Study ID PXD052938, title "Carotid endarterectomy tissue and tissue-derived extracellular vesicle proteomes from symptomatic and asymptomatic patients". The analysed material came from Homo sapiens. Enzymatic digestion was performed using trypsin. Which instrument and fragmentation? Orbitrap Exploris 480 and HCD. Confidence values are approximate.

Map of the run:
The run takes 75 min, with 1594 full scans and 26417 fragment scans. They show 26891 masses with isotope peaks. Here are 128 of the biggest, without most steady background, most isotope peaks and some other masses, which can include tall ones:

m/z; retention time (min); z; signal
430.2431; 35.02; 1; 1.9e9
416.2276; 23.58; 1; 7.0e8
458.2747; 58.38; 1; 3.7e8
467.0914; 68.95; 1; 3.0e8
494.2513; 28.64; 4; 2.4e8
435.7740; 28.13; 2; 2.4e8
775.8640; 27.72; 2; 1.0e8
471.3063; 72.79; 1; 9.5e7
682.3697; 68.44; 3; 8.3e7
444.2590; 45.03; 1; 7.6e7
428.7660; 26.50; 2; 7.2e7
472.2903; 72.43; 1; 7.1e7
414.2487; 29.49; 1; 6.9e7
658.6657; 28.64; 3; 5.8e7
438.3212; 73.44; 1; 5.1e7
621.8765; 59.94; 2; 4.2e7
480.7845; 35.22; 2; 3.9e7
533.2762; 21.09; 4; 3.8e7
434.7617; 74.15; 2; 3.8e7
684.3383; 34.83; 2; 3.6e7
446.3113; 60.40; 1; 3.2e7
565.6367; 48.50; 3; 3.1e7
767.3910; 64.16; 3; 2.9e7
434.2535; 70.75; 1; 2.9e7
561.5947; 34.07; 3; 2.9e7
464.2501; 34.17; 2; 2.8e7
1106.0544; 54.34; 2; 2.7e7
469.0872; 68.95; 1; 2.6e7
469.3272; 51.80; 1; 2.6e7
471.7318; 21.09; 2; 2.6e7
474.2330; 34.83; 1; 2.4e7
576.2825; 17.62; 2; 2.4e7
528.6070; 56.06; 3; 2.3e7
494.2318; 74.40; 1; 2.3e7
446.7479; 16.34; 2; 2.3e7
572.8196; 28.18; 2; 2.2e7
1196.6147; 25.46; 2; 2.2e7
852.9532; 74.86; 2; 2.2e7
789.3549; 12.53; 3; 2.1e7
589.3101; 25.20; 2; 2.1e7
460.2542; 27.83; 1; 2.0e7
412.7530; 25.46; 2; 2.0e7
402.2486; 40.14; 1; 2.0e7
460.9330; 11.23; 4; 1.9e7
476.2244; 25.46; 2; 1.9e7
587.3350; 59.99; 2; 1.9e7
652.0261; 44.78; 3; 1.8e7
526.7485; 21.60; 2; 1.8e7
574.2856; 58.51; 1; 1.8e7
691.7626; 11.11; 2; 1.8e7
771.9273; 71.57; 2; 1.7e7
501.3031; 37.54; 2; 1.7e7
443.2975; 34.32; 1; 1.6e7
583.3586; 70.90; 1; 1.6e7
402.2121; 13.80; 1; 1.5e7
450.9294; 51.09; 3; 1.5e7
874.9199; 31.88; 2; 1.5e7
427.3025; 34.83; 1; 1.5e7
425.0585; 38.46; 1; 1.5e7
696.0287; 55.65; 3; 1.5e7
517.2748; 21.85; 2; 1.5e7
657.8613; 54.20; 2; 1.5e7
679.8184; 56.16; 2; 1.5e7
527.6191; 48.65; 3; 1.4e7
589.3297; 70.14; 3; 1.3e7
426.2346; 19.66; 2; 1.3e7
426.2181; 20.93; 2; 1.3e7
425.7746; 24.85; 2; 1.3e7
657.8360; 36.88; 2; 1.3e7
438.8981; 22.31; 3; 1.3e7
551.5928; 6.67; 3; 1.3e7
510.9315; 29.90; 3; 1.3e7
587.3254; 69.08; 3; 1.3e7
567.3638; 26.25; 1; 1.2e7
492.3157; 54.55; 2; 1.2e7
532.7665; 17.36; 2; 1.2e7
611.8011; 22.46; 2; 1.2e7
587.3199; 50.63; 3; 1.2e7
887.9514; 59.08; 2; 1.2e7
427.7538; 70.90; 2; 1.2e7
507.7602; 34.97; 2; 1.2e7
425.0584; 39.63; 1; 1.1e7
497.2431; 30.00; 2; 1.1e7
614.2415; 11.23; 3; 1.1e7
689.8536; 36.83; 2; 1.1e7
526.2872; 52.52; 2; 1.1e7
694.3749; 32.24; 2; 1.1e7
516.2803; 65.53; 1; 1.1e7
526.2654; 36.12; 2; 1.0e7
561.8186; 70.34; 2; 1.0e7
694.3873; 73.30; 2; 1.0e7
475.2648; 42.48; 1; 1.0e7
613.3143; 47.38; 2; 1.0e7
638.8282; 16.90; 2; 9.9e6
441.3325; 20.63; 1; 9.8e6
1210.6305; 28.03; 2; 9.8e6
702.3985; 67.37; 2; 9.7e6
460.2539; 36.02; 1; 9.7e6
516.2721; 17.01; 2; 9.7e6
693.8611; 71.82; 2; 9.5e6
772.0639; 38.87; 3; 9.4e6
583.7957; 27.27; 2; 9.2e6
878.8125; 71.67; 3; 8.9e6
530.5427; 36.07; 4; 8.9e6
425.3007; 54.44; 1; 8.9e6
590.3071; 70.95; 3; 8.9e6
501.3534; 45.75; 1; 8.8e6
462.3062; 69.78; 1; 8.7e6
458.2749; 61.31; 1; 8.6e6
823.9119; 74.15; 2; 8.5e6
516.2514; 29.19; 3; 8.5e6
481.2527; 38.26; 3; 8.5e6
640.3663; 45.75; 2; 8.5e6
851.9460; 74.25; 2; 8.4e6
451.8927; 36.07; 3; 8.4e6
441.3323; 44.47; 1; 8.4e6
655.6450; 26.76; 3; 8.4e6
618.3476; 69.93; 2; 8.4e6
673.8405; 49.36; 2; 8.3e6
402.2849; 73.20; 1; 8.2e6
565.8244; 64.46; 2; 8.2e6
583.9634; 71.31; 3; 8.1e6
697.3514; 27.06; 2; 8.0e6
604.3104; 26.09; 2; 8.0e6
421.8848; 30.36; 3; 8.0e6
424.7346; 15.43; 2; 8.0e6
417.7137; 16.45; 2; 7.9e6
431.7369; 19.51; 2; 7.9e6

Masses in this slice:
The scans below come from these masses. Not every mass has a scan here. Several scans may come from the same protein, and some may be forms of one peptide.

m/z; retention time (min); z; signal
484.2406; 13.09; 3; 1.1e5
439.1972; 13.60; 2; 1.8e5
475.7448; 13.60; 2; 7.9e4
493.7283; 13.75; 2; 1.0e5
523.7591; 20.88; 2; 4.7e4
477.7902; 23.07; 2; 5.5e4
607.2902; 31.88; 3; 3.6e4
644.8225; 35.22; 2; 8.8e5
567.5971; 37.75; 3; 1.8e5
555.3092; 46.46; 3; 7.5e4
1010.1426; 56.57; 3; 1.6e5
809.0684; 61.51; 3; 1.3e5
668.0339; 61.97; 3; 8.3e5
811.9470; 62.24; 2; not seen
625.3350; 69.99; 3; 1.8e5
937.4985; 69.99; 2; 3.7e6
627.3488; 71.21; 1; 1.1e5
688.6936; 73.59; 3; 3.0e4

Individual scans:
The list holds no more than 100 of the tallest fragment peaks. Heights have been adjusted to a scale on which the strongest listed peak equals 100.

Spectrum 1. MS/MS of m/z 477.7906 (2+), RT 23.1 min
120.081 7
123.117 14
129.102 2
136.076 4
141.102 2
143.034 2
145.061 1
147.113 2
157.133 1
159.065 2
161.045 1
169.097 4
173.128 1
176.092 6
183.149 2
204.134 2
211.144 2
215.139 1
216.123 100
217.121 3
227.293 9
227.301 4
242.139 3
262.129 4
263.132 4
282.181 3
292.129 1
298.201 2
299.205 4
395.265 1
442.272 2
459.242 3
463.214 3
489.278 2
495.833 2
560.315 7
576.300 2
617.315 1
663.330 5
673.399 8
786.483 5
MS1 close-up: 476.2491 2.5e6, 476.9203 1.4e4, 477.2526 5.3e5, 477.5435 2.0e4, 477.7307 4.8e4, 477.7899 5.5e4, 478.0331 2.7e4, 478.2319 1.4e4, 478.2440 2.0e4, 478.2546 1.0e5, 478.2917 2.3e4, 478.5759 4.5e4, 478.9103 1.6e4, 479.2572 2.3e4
Explained peaks:
129.102  y1-H2O
141.102  a2
147.113  y1
169.097  b2
282.181  b3
395.265  b4
442.272  y7 2+
560.315  y4
673.399  y5
786.483  y6
Leading candidate: APIIQ[Deamidated]QRK
Posterior probability: 30%
Alternatives: AIPIQ[Deamidated]QRK 15%; AIPIQQ[Deamidated]RK 15%; anything else 40%

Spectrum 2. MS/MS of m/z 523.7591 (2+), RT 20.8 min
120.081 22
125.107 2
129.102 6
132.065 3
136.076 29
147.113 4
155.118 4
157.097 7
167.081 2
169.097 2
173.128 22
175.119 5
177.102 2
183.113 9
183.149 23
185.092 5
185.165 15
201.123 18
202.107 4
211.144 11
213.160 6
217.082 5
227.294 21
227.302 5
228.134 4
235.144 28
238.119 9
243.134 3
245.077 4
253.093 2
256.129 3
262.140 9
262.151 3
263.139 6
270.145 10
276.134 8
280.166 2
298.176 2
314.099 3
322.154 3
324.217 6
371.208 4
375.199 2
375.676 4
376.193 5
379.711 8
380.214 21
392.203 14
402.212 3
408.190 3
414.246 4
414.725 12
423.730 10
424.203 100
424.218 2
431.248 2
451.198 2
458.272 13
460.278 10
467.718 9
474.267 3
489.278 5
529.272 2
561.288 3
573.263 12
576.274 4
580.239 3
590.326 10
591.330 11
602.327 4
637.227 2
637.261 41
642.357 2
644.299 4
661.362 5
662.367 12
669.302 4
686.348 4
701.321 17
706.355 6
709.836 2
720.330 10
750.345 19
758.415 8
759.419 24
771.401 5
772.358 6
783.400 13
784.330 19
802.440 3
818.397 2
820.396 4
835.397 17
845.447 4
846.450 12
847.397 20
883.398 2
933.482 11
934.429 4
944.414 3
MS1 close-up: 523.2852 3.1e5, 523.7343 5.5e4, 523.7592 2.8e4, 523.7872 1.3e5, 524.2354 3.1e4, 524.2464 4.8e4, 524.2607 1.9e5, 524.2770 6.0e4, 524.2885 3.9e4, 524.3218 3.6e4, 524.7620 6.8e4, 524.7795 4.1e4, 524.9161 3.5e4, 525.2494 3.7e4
Explained peaks:
175.119  y1
217.082  a2
245.077  b2
314.099  b3-H2O
375.199  y3
474.267  y4
602.327  y5
802.440  y7
Leading candidate: DESLQVAER
Posterior probability: 65%
Alternatives: anything else 35%

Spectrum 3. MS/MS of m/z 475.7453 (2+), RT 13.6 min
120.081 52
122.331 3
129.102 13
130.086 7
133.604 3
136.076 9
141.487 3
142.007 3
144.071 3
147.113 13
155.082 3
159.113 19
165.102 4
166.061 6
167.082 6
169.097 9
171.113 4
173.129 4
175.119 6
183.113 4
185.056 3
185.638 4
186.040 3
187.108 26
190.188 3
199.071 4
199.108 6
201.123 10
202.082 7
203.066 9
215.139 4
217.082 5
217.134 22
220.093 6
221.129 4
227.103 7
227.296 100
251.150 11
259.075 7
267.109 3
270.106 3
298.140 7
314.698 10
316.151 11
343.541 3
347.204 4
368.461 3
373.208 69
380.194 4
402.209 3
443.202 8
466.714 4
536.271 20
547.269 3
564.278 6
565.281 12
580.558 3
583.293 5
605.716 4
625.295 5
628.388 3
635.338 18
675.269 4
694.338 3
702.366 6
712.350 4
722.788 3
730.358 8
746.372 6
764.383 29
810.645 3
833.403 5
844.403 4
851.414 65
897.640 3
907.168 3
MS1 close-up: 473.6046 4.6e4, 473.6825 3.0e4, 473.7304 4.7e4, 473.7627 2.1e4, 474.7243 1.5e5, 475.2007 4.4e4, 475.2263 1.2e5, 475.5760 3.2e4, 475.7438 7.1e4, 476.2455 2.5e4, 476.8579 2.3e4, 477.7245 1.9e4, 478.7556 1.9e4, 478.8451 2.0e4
Explained peaks:
129.102  y1-H2O
130.086  y1-NH3
136.076  Imm-Y
147.113  y1
159.113  a2
169.097  b2-H2O
187.108  b2
199.071  int(SE-H2O)
199.108  int(PE-CO)
217.082  int(SE)
227.103  int(PE)
298.140  b3-H2O
316.151  b3
373.208  y3
536.271  y4
635.338  y5
746.372  y6-H2O
764.383  y6
833.403  y7-H2O
851.414  y7
Leading candidate: VSEVYPEK
Posterior probability: 99%

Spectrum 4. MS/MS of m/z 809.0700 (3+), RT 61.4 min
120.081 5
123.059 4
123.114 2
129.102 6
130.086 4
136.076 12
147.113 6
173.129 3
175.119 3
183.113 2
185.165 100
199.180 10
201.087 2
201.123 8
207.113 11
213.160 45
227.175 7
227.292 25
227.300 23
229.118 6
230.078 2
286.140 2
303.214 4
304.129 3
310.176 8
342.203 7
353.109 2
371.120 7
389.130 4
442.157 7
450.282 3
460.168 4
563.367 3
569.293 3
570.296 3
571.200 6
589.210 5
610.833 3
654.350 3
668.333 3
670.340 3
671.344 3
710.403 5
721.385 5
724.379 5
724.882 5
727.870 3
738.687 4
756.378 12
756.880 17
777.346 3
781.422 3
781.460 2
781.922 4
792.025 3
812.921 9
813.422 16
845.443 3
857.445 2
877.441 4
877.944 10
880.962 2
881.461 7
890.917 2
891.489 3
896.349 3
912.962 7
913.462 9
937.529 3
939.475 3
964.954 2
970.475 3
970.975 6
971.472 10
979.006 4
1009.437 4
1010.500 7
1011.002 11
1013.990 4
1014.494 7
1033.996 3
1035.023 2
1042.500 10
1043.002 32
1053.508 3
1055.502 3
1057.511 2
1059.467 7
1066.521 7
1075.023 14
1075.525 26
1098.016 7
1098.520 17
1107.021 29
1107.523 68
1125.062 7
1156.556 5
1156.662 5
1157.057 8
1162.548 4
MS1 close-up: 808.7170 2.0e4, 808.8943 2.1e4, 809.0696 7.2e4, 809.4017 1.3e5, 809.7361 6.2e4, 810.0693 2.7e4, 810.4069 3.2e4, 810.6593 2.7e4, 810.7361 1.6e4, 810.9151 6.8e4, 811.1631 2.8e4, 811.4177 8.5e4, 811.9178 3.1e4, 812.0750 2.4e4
Explained peaks:
120.081  Imm-F
129.102  y1-H2O
130.086  y1-NH3
147.113  y1
185.165  a2
213.160  b2
286.140  int(VEG)
303.214  y2
342.203  b3
389.130  int(EGSD)
450.282  y3
563.367  y4
610.833  y9 2+
654.350  y10 2+
710.403  y5
724.379  y12-CH4SO 2+
724.882  y12-CH4SO 2+ M+1
727.870  y11 2+
756.378  y12 2+
756.880  y12 2+ M+1
812.921  y13 2+
813.422  y13 2+ M+1
845.443  y14-CH4SO 2+
877.441  y14 2+
880.962  y15-CH4SO 2+
912.962  y15 2+
913.462  y15 2+ M+1
937.529  y7
970.475  y16 2+
970.975  y16 2+ M+1
971.472  b10
1010.500  y18-CH4SO 2+
1011.002  y18-CH4SO 2+ M+1
1013.990  y17 2+
1014.494  y17 2+ M+1
1033.996  y18-NH3 2+
1042.500  y18 2+
1075.023  y19-CH4SO 2+
1075.525  y19-CH4SO 2+ M+1
1098.016  y19-H2O 2+
1098.520  y19-H2O 2+ M+1
1107.021  y19 2+
1107.523  y19 2+ M+1
1156.556  y20 2+
1156.662  y9-CH4SO
1157.057  y20 2+ M+1
Leading candidate: IVEGSDAEIGM[Oxidation]SPWQVM[Oxidation]LFRK
Posterior probability: 99%

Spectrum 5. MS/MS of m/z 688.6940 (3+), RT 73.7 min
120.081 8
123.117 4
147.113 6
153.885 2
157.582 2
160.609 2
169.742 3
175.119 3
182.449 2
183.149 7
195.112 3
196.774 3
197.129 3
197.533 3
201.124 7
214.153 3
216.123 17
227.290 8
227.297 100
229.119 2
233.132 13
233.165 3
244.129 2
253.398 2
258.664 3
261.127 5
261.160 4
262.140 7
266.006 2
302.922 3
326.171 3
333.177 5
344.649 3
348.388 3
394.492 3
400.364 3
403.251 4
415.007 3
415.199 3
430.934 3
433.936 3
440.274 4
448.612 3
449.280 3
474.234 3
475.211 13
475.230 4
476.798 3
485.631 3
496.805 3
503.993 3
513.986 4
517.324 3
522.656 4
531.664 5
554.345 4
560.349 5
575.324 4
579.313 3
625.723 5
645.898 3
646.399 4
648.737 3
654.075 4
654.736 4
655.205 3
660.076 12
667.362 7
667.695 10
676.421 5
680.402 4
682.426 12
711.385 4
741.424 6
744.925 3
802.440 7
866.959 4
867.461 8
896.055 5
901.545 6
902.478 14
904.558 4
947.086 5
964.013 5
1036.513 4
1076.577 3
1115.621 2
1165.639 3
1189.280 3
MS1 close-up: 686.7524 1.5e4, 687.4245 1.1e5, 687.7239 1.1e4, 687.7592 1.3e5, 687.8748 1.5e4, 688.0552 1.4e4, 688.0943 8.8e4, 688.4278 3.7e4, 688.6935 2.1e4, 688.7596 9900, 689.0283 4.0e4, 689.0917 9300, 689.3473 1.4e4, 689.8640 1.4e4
Explained peaks:
120.081  Imm-F
147.113  y1
197.129  b2-CH4SO
233.132  a2
244.129  y2-H2O
261.127  b2
262.140  y2
333.177  y3
579.313  y5
667.362  prec-CH4SO 3+
667.695  prec-CH4SO 3+ M+1
680.402  y12 2+
744.925  y13 2+
802.440  y14 2+
866.959  y15 2+
867.461  y15 2+ M+1
902.478  y16 2+
904.558  y8
Leading candidate: M[Oxidation]LAEDELRDAVLLVFAN[Deamidated]K
Posterior probability: 99%

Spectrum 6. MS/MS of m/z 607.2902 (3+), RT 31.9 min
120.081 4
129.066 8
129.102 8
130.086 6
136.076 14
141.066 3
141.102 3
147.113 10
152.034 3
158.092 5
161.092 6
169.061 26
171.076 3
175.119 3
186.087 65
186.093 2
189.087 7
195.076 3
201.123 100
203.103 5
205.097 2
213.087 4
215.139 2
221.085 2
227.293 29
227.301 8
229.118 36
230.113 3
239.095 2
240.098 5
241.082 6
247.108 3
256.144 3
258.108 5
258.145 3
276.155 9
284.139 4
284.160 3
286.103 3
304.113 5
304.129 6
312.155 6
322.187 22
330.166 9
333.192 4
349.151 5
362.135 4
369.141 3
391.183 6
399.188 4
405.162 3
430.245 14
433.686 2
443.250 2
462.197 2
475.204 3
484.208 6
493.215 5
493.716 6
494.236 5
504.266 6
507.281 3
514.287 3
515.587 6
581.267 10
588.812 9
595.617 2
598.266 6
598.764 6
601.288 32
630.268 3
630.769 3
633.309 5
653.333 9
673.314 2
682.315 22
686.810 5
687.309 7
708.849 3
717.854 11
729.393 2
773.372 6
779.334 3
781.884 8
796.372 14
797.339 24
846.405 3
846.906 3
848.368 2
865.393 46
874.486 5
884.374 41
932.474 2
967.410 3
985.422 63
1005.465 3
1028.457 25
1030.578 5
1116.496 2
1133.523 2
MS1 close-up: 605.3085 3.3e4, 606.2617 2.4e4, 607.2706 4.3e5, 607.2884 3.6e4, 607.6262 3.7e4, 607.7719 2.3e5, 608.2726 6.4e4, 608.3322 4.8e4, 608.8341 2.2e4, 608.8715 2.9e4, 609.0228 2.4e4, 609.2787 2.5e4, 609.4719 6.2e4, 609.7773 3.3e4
Explained peaks:
129.102  y1-H2O
130.086  y1-NH3
136.076  Imm-Y
147.113  y1
230.113  a2
240.098  b2-H2O
241.082  b2-NH3
258.108  b2
333.192  y2
369.141  b3-NH3
430.245  y3
443.250  y7 2+
507.281  y8 2+
588.812  y9 2+
601.288  prec-H2O 3+
630.268  b10-H2O 2+
630.769  b10-H2O 2+ M+1
653.333  y10 2+
686.810  b11-H2O 2+
687.309  b11-H2O 2+ M+1
708.849  y11-H2O 2+
717.854  y11 2+
729.393  y6
773.372  y12-NH3 2+
781.884  y12 2+
846.405  y13 2+
846.906  y13 2+ M+1
Leading candidate: QEQEEYQREGIPWK
Posterior probability: 99%
Further peaks fit a co-eluting peptide: DITSDTSGDFR (2+), giving y1 175.119, b2 229.118, y2 322.187, b3 330.166, y4 494.236, y5 581.267, y6 682.315, y7 797.339, y8 884.374, y9 985.422

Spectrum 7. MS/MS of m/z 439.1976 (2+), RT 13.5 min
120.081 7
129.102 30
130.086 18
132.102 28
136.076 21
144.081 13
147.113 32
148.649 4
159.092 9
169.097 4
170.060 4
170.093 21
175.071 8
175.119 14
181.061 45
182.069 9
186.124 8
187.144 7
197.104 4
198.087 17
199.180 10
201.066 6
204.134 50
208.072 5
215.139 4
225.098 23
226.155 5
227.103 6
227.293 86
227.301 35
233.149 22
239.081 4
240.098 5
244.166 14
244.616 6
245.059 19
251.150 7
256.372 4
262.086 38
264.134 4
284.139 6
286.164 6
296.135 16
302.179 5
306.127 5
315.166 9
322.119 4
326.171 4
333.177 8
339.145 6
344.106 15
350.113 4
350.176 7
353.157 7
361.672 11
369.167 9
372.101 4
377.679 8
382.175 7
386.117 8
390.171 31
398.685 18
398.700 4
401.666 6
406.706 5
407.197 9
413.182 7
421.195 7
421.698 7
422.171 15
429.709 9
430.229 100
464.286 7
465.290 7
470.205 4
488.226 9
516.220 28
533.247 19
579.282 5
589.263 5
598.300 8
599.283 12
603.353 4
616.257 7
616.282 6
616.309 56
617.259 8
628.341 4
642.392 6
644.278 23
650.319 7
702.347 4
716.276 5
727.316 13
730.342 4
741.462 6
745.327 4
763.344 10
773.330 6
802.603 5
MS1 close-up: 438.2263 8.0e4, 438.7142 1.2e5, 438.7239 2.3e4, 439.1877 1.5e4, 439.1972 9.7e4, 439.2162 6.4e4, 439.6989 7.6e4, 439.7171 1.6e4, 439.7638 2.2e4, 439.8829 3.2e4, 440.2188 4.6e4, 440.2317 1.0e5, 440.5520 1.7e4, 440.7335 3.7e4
Explained peaks:
129.102  y1-H2O
130.086  y1-NH3
147.113  y1
159.092  Imm-W
186.124  y2-H2O
198.087  b2-CH4SO
204.134  y2
245.059  b2-NH3
262.086  b2
315.166  y3-H2O
333.177  y3
350.176  y6-CH4SO 2+
382.175  y6 2+
407.197  prec-CH4SO 2+
413.182  int(WPE)
430.229  y4
470.205  int(WPEG)
598.300  y5-H2O
599.283  y5-NH3
616.309  y5
745.327  y6-H2O
763.344  y6
Leading candidate: NM[Oxidation]WPEGK
Posterior probability: 99%
Further peaks fit a co-eluting peptide: SHAGYQTI (2+), giving y1 132.102, b2 225.098, y2 233.149, b3 296.135, b4 353.157, b5 516.220, b6 644.278

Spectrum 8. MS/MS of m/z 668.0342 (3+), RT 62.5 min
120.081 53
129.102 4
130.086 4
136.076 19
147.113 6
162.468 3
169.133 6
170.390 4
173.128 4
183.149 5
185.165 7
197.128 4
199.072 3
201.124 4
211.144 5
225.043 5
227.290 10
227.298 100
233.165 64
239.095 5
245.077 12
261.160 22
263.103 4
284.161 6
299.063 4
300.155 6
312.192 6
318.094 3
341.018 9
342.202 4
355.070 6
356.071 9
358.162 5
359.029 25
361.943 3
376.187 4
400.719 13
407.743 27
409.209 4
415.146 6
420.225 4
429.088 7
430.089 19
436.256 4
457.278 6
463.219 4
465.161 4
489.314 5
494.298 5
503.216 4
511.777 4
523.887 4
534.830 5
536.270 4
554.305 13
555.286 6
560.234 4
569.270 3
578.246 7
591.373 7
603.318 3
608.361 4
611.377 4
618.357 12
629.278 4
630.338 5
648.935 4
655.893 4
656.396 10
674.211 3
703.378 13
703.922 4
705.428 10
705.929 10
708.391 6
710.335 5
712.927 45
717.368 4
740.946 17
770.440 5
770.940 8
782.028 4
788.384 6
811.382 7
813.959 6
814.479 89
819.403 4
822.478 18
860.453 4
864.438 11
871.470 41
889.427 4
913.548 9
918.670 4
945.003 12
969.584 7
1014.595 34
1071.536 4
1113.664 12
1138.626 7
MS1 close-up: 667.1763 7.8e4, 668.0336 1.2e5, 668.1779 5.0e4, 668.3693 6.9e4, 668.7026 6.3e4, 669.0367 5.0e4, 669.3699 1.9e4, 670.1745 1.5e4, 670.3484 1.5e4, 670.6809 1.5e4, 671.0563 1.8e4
Explained peaks:
120.081  Imm-F
129.102  y1-H2O
130.086  y1-NH3
147.113  y1
169.133  int(VP-CO)
173.128  int(TV-CO)
183.149  int(PI-CO)
197.128  int(VP)
201.124  int(TV)
211.144  int(PI)
233.165  a2
261.160  b2
263.103  int(FD)
312.192  int(PIT)
318.094  int(DSD)
376.187  b3
407.743  y7 2+
415.146  int(DSDP)
457.278  y8 2+
463.219  b4
465.161  int(FDSD)
489.314  y4
560.234  b5-H2O
578.246  b5
611.377  int(PITVTV)
618.357  y5
630.338  y17 3+
655.893  y12-NH3 2+
703.922  y13-H2O 2+
712.927  y13 2+
770.440  y14 2+
770.940  y14 2+ M+1
788.384  b7
813.959  y15 2+
814.479  y7
871.470  y16 2+
889.427  b8
913.548  y8
945.003  y17 2+
1014.595  y9
1071.536  b10-H2O
1113.664  y10
Leading candidate: LFDSDPITVTVPVEVSRK
Posterior probability: 99%

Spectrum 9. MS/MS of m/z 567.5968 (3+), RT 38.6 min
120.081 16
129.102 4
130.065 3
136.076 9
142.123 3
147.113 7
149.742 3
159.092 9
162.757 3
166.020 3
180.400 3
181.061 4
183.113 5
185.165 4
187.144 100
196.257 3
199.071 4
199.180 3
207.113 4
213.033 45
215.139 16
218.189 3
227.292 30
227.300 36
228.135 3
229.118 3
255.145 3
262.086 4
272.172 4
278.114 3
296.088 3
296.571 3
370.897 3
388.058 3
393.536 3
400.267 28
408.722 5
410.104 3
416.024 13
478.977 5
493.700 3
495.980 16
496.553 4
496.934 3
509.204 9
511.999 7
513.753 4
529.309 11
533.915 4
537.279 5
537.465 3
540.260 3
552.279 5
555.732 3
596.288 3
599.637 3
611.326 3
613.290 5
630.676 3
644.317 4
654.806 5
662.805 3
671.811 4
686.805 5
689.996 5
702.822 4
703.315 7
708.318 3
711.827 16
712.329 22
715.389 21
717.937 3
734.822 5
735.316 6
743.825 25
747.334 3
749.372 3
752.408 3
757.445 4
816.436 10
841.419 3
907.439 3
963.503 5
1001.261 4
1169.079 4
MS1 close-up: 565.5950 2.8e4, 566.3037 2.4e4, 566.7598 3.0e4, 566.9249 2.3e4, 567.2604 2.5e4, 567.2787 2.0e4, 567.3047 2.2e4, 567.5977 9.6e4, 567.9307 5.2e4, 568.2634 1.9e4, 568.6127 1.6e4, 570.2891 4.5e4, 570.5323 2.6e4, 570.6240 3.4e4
Explained peaks:
120.081  Imm-F
129.102  y1-H2O
147.113  y1
159.092  Imm-W
187.144  a2
215.139  b2
400.267  y3
408.722  y6 2+
410.104  int(M[Oxidation]DM[Oxidation])
529.309  y4
533.915  y12 3+
613.290  y9 2+
654.806  y10-CH4SO 2+
686.805  y10 2+
711.827  y11-CH4SO 2+
712.329  y11-CH4SO 2+ M+1
715.389  y5
734.822  y11-H2O 2+
735.316  y11-NH3 2+
743.825  y11 2+
816.436  y6
963.503  y7
Leading candidate: TLNM[Oxidation]DM[Oxidation]FTWEPRK
Posterior probability: 99%

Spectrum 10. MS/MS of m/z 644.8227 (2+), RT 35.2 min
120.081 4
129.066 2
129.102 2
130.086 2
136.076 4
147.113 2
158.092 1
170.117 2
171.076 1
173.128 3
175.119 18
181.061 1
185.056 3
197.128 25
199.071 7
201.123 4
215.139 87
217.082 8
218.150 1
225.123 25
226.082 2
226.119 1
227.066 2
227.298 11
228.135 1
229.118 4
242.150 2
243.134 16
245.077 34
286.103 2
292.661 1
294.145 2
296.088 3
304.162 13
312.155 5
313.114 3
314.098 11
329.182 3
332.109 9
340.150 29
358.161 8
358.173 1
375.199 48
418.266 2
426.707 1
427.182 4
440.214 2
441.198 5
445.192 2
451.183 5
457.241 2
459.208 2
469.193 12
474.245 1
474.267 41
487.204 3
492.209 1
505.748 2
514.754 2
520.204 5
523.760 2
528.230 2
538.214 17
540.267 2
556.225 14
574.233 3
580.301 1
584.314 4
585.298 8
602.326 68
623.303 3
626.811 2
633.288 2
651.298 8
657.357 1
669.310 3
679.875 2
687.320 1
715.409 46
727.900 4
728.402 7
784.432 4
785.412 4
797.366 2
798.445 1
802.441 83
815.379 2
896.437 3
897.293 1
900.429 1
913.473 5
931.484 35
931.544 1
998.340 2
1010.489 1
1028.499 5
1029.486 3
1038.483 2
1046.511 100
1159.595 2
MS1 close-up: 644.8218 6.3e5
Explained peaks:
158.092  y1-NH3
173.128  int(SL-CO)
175.119  y1
199.071  int(ES-H2O)
201.123  int(SL)
215.139  a2
217.082  int(ES)
225.123  b2-H2O
227.066  int(DE-H2O)
228.135  int(QV)
229.118  int(LD)
242.150  int(LQ)
243.134  b2
245.077  int(DE)
292.661  y5-H2O 2+
304.162  y2
314.098  int(DES-H2O)
329.182  int(SLQ)
332.109  int(DES)
340.150  b3-H2O
358.161  b3
358.173  y3-NH3
375.199  y3
445.192  int(LDES)
457.241  y4-NH3
459.208  a4
469.193  b4-H2O
474.267  y4
487.204  b4
514.754  y9-H2O 2+
523.760  y9 2+
556.225  b5-H2O
574.233  b5
580.301  y10 2+
584.314  y5-H2O
585.298  y5-NH3
602.326  y5
669.310  b6-H2O
687.320  b6
715.409  y6
784.432  y7-H2O
785.412  y7-NH3
797.366  b7-H2O
802.441  y7
815.379  b7
896.437  b8-H2O
913.473  y8-H2O
931.484  y8
1028.499  y9-H2O
1029.486  y9-NH3
1046.511  y9
1159.595  y10
Leading candidate: ELDESLQVAER
Posterior probability: 99%

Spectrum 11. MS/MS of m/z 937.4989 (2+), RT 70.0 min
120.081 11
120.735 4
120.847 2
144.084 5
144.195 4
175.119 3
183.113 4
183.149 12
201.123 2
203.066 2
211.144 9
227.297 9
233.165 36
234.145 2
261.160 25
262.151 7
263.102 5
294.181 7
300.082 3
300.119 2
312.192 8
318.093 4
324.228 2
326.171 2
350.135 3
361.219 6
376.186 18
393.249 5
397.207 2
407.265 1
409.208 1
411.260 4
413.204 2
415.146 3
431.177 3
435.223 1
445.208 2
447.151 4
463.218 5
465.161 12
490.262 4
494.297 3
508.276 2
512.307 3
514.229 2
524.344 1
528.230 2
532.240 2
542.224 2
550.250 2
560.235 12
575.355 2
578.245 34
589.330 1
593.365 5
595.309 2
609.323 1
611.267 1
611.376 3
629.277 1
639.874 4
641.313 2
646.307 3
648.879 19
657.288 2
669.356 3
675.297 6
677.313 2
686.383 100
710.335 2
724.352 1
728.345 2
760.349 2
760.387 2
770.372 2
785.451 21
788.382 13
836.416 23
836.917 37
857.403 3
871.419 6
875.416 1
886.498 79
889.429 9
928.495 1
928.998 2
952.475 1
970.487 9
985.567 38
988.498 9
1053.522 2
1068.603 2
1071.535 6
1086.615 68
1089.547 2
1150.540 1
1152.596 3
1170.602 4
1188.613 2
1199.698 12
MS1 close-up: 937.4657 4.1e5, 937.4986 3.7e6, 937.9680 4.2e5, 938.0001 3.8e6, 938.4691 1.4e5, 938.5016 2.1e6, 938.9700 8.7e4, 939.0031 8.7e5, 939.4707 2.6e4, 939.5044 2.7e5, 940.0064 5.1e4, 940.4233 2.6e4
Relative to scan 8, the neutral mass is about 128.10 Da lighter. Shared peaks include that scan's b2, b3, b4, b5, b7 and b8. Moved by the same mass: scan 8's y4 to 361.219 (y3 here), y5 to 490.262 (y4 here), y7 to 686.383 (y6 here), y8 to 785.451 (y7 here), y9 to 886.498 (y8 here).
Explained peaks:
120.081  Imm-F
175.119  y1
183.113  int(TV-H2O)
183.149  int(PI-CO)
201.123  int(TV)
203.066  int(DS)
211.144  int(PI)
233.165  a2
261.160  b2
262.151  y2
263.102  int(FD)
294.181  int(PIT-H2O)
300.082  int(DSD-H2O)
300.119  int(SDP)
312.192  int(PIT)
318.093  int(DSD)
326.171  int(DPI)
350.135  int(FDS)
361.219  y3
376.186  b3
411.260  int(PITV)
413.204  int(SDPI)
415.146  int(DSDP)
435.223  a4
445.208  b4-H2O
463.218  b4
465.161  int(FDSD)
490.262  y4
512.307  int(PITVT)
550.250  a5
560.235  b5-H2O
578.245  b5
589.330  y5
611.376  int(PITVTV)
639.874  y12-H2O 2+
648.879  y12 2+
657.288  b6-H2O
669.356  y6-NH3
675.297  b6
686.383  y6
760.387  a7
770.372  b7-H2O
785.451  y7
788.382  b7
871.419  b8-H2O
886.498  y8
889.429  b8
928.495  prec-H2O 2+
928.998  prec-H2O 2+ M+1
970.487  b9-H2O
985.567  y9
988.498  b9
1068.603  y10-H2O
1071.535  b10-H2O
1086.615  y10
1089.547  b10
1170.602  b11-H2O
1188.613  b11
1199.698  y11
Leading candidate: LFDSDPITVTVPVEVSR
Posterior probability: 99%

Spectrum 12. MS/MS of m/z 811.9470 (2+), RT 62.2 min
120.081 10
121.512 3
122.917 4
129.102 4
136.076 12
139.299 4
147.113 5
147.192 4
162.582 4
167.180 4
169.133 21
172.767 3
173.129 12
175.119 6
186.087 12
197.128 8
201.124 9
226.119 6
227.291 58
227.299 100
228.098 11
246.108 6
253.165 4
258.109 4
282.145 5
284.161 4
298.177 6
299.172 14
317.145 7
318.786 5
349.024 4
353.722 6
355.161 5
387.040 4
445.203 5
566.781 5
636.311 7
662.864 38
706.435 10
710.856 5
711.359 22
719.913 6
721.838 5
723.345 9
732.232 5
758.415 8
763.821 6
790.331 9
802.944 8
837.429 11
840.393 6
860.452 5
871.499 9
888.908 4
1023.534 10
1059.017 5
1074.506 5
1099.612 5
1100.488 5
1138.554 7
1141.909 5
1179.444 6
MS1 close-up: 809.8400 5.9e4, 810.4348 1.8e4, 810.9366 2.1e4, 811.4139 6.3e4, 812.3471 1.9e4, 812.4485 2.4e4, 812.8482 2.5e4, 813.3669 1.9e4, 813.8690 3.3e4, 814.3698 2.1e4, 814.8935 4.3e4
Explained peaks:
175.119  y1
186.087  b2
282.145  b3-NH3
299.172  b3
662.864  y11 2+
758.415  y6
802.944  prec-H2O 2+
871.499  y7
1099.612  y9
Leading candidate: QGLPQEVLNENLLR
Posterior probability: 80%
Alternatives: anything else 20%

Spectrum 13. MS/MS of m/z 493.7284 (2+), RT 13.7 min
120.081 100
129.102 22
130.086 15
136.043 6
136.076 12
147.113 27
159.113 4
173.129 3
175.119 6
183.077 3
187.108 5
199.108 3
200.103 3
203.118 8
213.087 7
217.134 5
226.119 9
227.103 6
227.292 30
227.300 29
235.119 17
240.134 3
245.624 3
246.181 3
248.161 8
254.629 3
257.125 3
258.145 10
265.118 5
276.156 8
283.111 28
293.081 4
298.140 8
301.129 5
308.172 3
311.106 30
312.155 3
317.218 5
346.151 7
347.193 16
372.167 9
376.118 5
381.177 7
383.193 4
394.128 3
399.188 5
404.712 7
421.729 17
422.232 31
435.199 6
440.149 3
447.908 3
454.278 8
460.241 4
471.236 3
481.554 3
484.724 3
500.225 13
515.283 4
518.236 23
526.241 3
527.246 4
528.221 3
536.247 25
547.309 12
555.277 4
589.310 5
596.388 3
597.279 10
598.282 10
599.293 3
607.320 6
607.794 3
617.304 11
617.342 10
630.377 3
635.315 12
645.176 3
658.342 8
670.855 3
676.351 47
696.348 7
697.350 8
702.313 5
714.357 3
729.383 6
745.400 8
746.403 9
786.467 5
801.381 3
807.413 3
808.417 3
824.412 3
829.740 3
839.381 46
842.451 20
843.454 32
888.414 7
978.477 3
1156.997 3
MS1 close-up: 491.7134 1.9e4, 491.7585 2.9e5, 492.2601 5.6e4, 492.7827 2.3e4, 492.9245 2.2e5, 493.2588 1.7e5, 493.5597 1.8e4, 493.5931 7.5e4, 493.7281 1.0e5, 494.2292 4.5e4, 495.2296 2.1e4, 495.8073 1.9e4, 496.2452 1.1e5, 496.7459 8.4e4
Explained peaks:
120.081  Imm-F
129.102  y1-H2O
130.086  y1-NH3
147.113  y1
258.145  y2-H2O
276.156  y2
283.111  a2
311.106  b2
347.193  y3
376.118  int(M[Dioxidation]ET-H2O)
394.128  int(M[Dioxidation]ET)
440.149  b3
484.724  prec-H2O 2+
547.309  y5
658.342  y6-H2O
676.351  y6
839.381  y7
Leading candidate: FM[Dioxidation]ETVAEK
Posterior probability: 90%

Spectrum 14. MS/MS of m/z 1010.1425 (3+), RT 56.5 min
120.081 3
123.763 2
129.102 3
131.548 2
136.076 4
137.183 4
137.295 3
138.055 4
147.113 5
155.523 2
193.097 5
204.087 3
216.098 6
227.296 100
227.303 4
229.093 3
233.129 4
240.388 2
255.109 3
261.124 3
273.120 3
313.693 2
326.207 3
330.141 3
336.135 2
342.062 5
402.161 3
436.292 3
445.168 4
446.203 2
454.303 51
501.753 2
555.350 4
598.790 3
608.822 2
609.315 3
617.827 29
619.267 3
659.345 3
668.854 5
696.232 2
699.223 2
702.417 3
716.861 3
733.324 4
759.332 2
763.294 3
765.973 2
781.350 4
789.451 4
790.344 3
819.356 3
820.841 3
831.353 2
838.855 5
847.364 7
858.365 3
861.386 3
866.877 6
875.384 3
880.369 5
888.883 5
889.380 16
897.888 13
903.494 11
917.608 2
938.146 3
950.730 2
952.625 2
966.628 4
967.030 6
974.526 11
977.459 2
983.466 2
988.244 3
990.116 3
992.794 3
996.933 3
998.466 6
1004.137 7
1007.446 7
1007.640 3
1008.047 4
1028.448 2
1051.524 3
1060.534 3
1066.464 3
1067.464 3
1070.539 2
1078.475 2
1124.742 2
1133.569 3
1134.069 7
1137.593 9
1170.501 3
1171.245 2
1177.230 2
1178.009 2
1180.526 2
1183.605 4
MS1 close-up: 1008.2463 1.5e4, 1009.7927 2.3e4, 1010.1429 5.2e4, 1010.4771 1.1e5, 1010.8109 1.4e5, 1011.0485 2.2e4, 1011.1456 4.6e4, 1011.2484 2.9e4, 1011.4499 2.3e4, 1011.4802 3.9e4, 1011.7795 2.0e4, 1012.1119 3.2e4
Explained peaks:
120.081  Imm-F
129.102  y1-H2O
136.076  Imm-Y
147.113  y1
216.098  int(TN)
229.093  int(NN)
233.129  int(PY-CO)
255.109  b3-H2O
261.124  int(PY)
273.120  b3
330.141  int(NNT)
402.161  b4
436.292  y4-H2O
445.168  int(DNNT)
446.203  int(PYAN)
454.303  y4
555.350  y5
608.822  y11-H2O 2+
609.315  y11-NH3 2+
617.827  y11 2+
619.267  b11 2+
659.345  y12-H2O 2+
702.417  y6
716.861  y13-NH3 2+
733.324  b13 2+
763.294  b7
789.451  y7
790.344  b14 2+
838.855  b15-NH3 2+
847.364  b15 2+
888.883  b16-H2O 2+
889.380  b16-NH3 2+
897.888  b16 2+
903.494  y8
974.526  y9
1004.137  prec-H2O 3+
1051.524  y19-NH3 2+
1066.464  b9
1067.464  b9 M+1
1133.569  y20 2+
1134.069  y20 2+ M+1
1137.593  y10
Leading candidate: GTNEDM[Oxidation]VFRGNIDNNTPYANSFTPPIK
Posterior probability: 99%

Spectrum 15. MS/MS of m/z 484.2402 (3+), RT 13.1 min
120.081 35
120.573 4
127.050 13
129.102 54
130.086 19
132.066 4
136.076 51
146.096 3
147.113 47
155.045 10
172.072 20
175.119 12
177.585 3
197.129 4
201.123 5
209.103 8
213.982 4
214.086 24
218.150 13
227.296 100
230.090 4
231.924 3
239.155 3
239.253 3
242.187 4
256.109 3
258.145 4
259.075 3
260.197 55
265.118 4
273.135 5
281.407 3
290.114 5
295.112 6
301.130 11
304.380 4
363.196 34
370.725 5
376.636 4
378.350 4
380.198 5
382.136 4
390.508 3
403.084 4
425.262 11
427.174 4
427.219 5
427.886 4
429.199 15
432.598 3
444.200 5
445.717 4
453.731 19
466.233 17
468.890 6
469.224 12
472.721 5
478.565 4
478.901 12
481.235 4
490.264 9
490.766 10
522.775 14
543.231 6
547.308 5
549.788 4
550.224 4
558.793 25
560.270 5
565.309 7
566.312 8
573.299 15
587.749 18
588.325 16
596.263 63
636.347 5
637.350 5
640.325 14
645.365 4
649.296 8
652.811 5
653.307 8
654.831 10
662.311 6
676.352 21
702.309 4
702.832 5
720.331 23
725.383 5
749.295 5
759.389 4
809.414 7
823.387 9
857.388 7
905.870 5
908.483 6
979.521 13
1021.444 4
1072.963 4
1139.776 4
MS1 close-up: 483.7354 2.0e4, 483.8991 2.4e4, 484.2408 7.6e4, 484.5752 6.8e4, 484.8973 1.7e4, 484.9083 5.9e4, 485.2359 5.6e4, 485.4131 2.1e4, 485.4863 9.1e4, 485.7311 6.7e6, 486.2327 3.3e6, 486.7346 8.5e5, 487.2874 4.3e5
Explained peaks:
120.081  Imm-F
129.102  y1-H2O
130.086  y1-NH3
136.076  Imm-Y
147.113  y1
155.045  b2-NH3
172.072  b2
242.187  y2-H2O
260.197  y2
301.130  b3-H2O
427.219  y10 3+
472.721  b8-NH3 2+
478.565  prec-NH3 3+
481.235  b8 2+
490.264  y8 2+
490.766  y8 2+ M+1
543.231  b5
550.224  int(YRDD)
587.749  b10-NH3 2+
596.263  b10 2+
640.325  y10 2+
652.811  b11 2+
653.307  b11 2+ M+1
809.414  y6
908.483  y7
979.521  y8
Leading candidate: GNFH[Oxidation]AVYRDDLK
Posterior probability: 45%
Alternatives: anything else 55%

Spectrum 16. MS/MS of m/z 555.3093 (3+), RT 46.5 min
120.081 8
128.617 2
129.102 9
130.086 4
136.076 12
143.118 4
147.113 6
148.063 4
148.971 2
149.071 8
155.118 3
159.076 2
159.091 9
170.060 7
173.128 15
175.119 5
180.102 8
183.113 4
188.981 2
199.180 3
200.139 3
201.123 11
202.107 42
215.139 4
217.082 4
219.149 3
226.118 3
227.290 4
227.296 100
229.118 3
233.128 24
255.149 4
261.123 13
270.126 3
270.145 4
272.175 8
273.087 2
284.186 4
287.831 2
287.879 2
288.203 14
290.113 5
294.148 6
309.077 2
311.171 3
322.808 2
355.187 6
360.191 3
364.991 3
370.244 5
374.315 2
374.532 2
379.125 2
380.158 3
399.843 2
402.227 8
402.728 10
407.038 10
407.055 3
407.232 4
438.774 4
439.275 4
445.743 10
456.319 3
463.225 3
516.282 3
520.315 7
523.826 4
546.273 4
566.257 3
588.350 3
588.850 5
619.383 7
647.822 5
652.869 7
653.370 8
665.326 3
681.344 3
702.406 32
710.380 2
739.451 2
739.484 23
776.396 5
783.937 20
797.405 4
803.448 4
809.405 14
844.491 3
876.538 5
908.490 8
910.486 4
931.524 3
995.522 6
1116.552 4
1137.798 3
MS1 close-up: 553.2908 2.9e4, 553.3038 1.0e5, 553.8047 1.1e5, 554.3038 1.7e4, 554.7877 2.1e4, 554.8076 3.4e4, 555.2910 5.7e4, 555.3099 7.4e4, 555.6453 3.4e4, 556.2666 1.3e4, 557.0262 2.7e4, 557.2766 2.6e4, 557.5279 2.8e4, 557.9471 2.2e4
Explained peaks:
136.076  Imm-Y
175.119  y1
233.128  a2
261.123  b2
288.203  y2
360.191  b3
370.244  y6 2+
438.774  y7 2+
463.225  b8 2+
523.826  y9 2+
588.350  y10 2+
652.869  y11 2+
653.370  y11 2+ M+1
702.406  y12 2+
739.484  y6
783.937  y13 2+
876.538  y7
Leading candidate: PYVEEGLHPQIIIR
Posterior probability: 99%

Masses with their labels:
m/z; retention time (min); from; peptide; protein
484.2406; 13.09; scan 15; GNFH[Oxidation]AVYRDDLK (only a guess); S100A8, if the peptide is right
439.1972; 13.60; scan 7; NM[Oxidation]WPEGK; MYO1D
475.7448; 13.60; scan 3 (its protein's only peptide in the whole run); VSEVYPEK; SLC2A5 (rests on one peptide)
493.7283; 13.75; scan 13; FM[Dioxidation]ETVAEK; CLU
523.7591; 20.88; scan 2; DESLQVAER (uncertain); CLU, if the peptide is right
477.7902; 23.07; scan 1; APIIQ[Deamidated]QRK (only a guess); -
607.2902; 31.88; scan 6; QEQEEYQREGIPWK; MYO1D
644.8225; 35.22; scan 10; ELDESLQVAER; CLU
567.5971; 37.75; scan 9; TLNM[Oxidation]DM[Oxidation]FTWEPRK; EDIL3
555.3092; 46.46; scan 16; PYVEEGLHPQIIIR; CCT7
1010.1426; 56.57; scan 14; GTNEDM[Oxidation]VFRGNIDNNTPYANSFTPPIK; EDIL3
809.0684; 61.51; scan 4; IVEGSDAEIGM[Oxidation]SPWQVM[Oxidation]LFRK; F2
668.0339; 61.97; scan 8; LFDSDPITVTVPVEVSRK; CLU
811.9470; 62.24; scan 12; QGLPQEVLNENLLR (uncertain); CSN1S1 of Bos taurus, a contaminant, if the peptide is right
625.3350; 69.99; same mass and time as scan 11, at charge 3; LFDSDPITVTVPVEVSR; CLU
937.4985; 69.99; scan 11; LFDSDPITVTVPVEVSR; CLU
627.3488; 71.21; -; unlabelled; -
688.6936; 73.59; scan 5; M[Oxidation]LAEDELRDAVLLVFAN[Deamidated]K; ARF1 (or a close relative)

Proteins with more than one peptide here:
- Scans 6 and 7: 2 peptides of Unconventional myosin-Id (MYO1D, O94832). These scans cover residues 418-431 and 545-551 of its 1006 residues.
- Scans 8, 10, 11 and 13: 4 peptides of Clusterin (CLU, P10909). These scans cover residues 326-336, 409-426 and 430-437 of its 449 residues. Scan 2 may belong here too.
- Scans 9 and 14: 2 peptides of EGF-like repeat and discoidin I-like domain-containing protein 3 (EDIL3, O43854). These scans cover residues 264-290 and 343-355 of its 480 residues.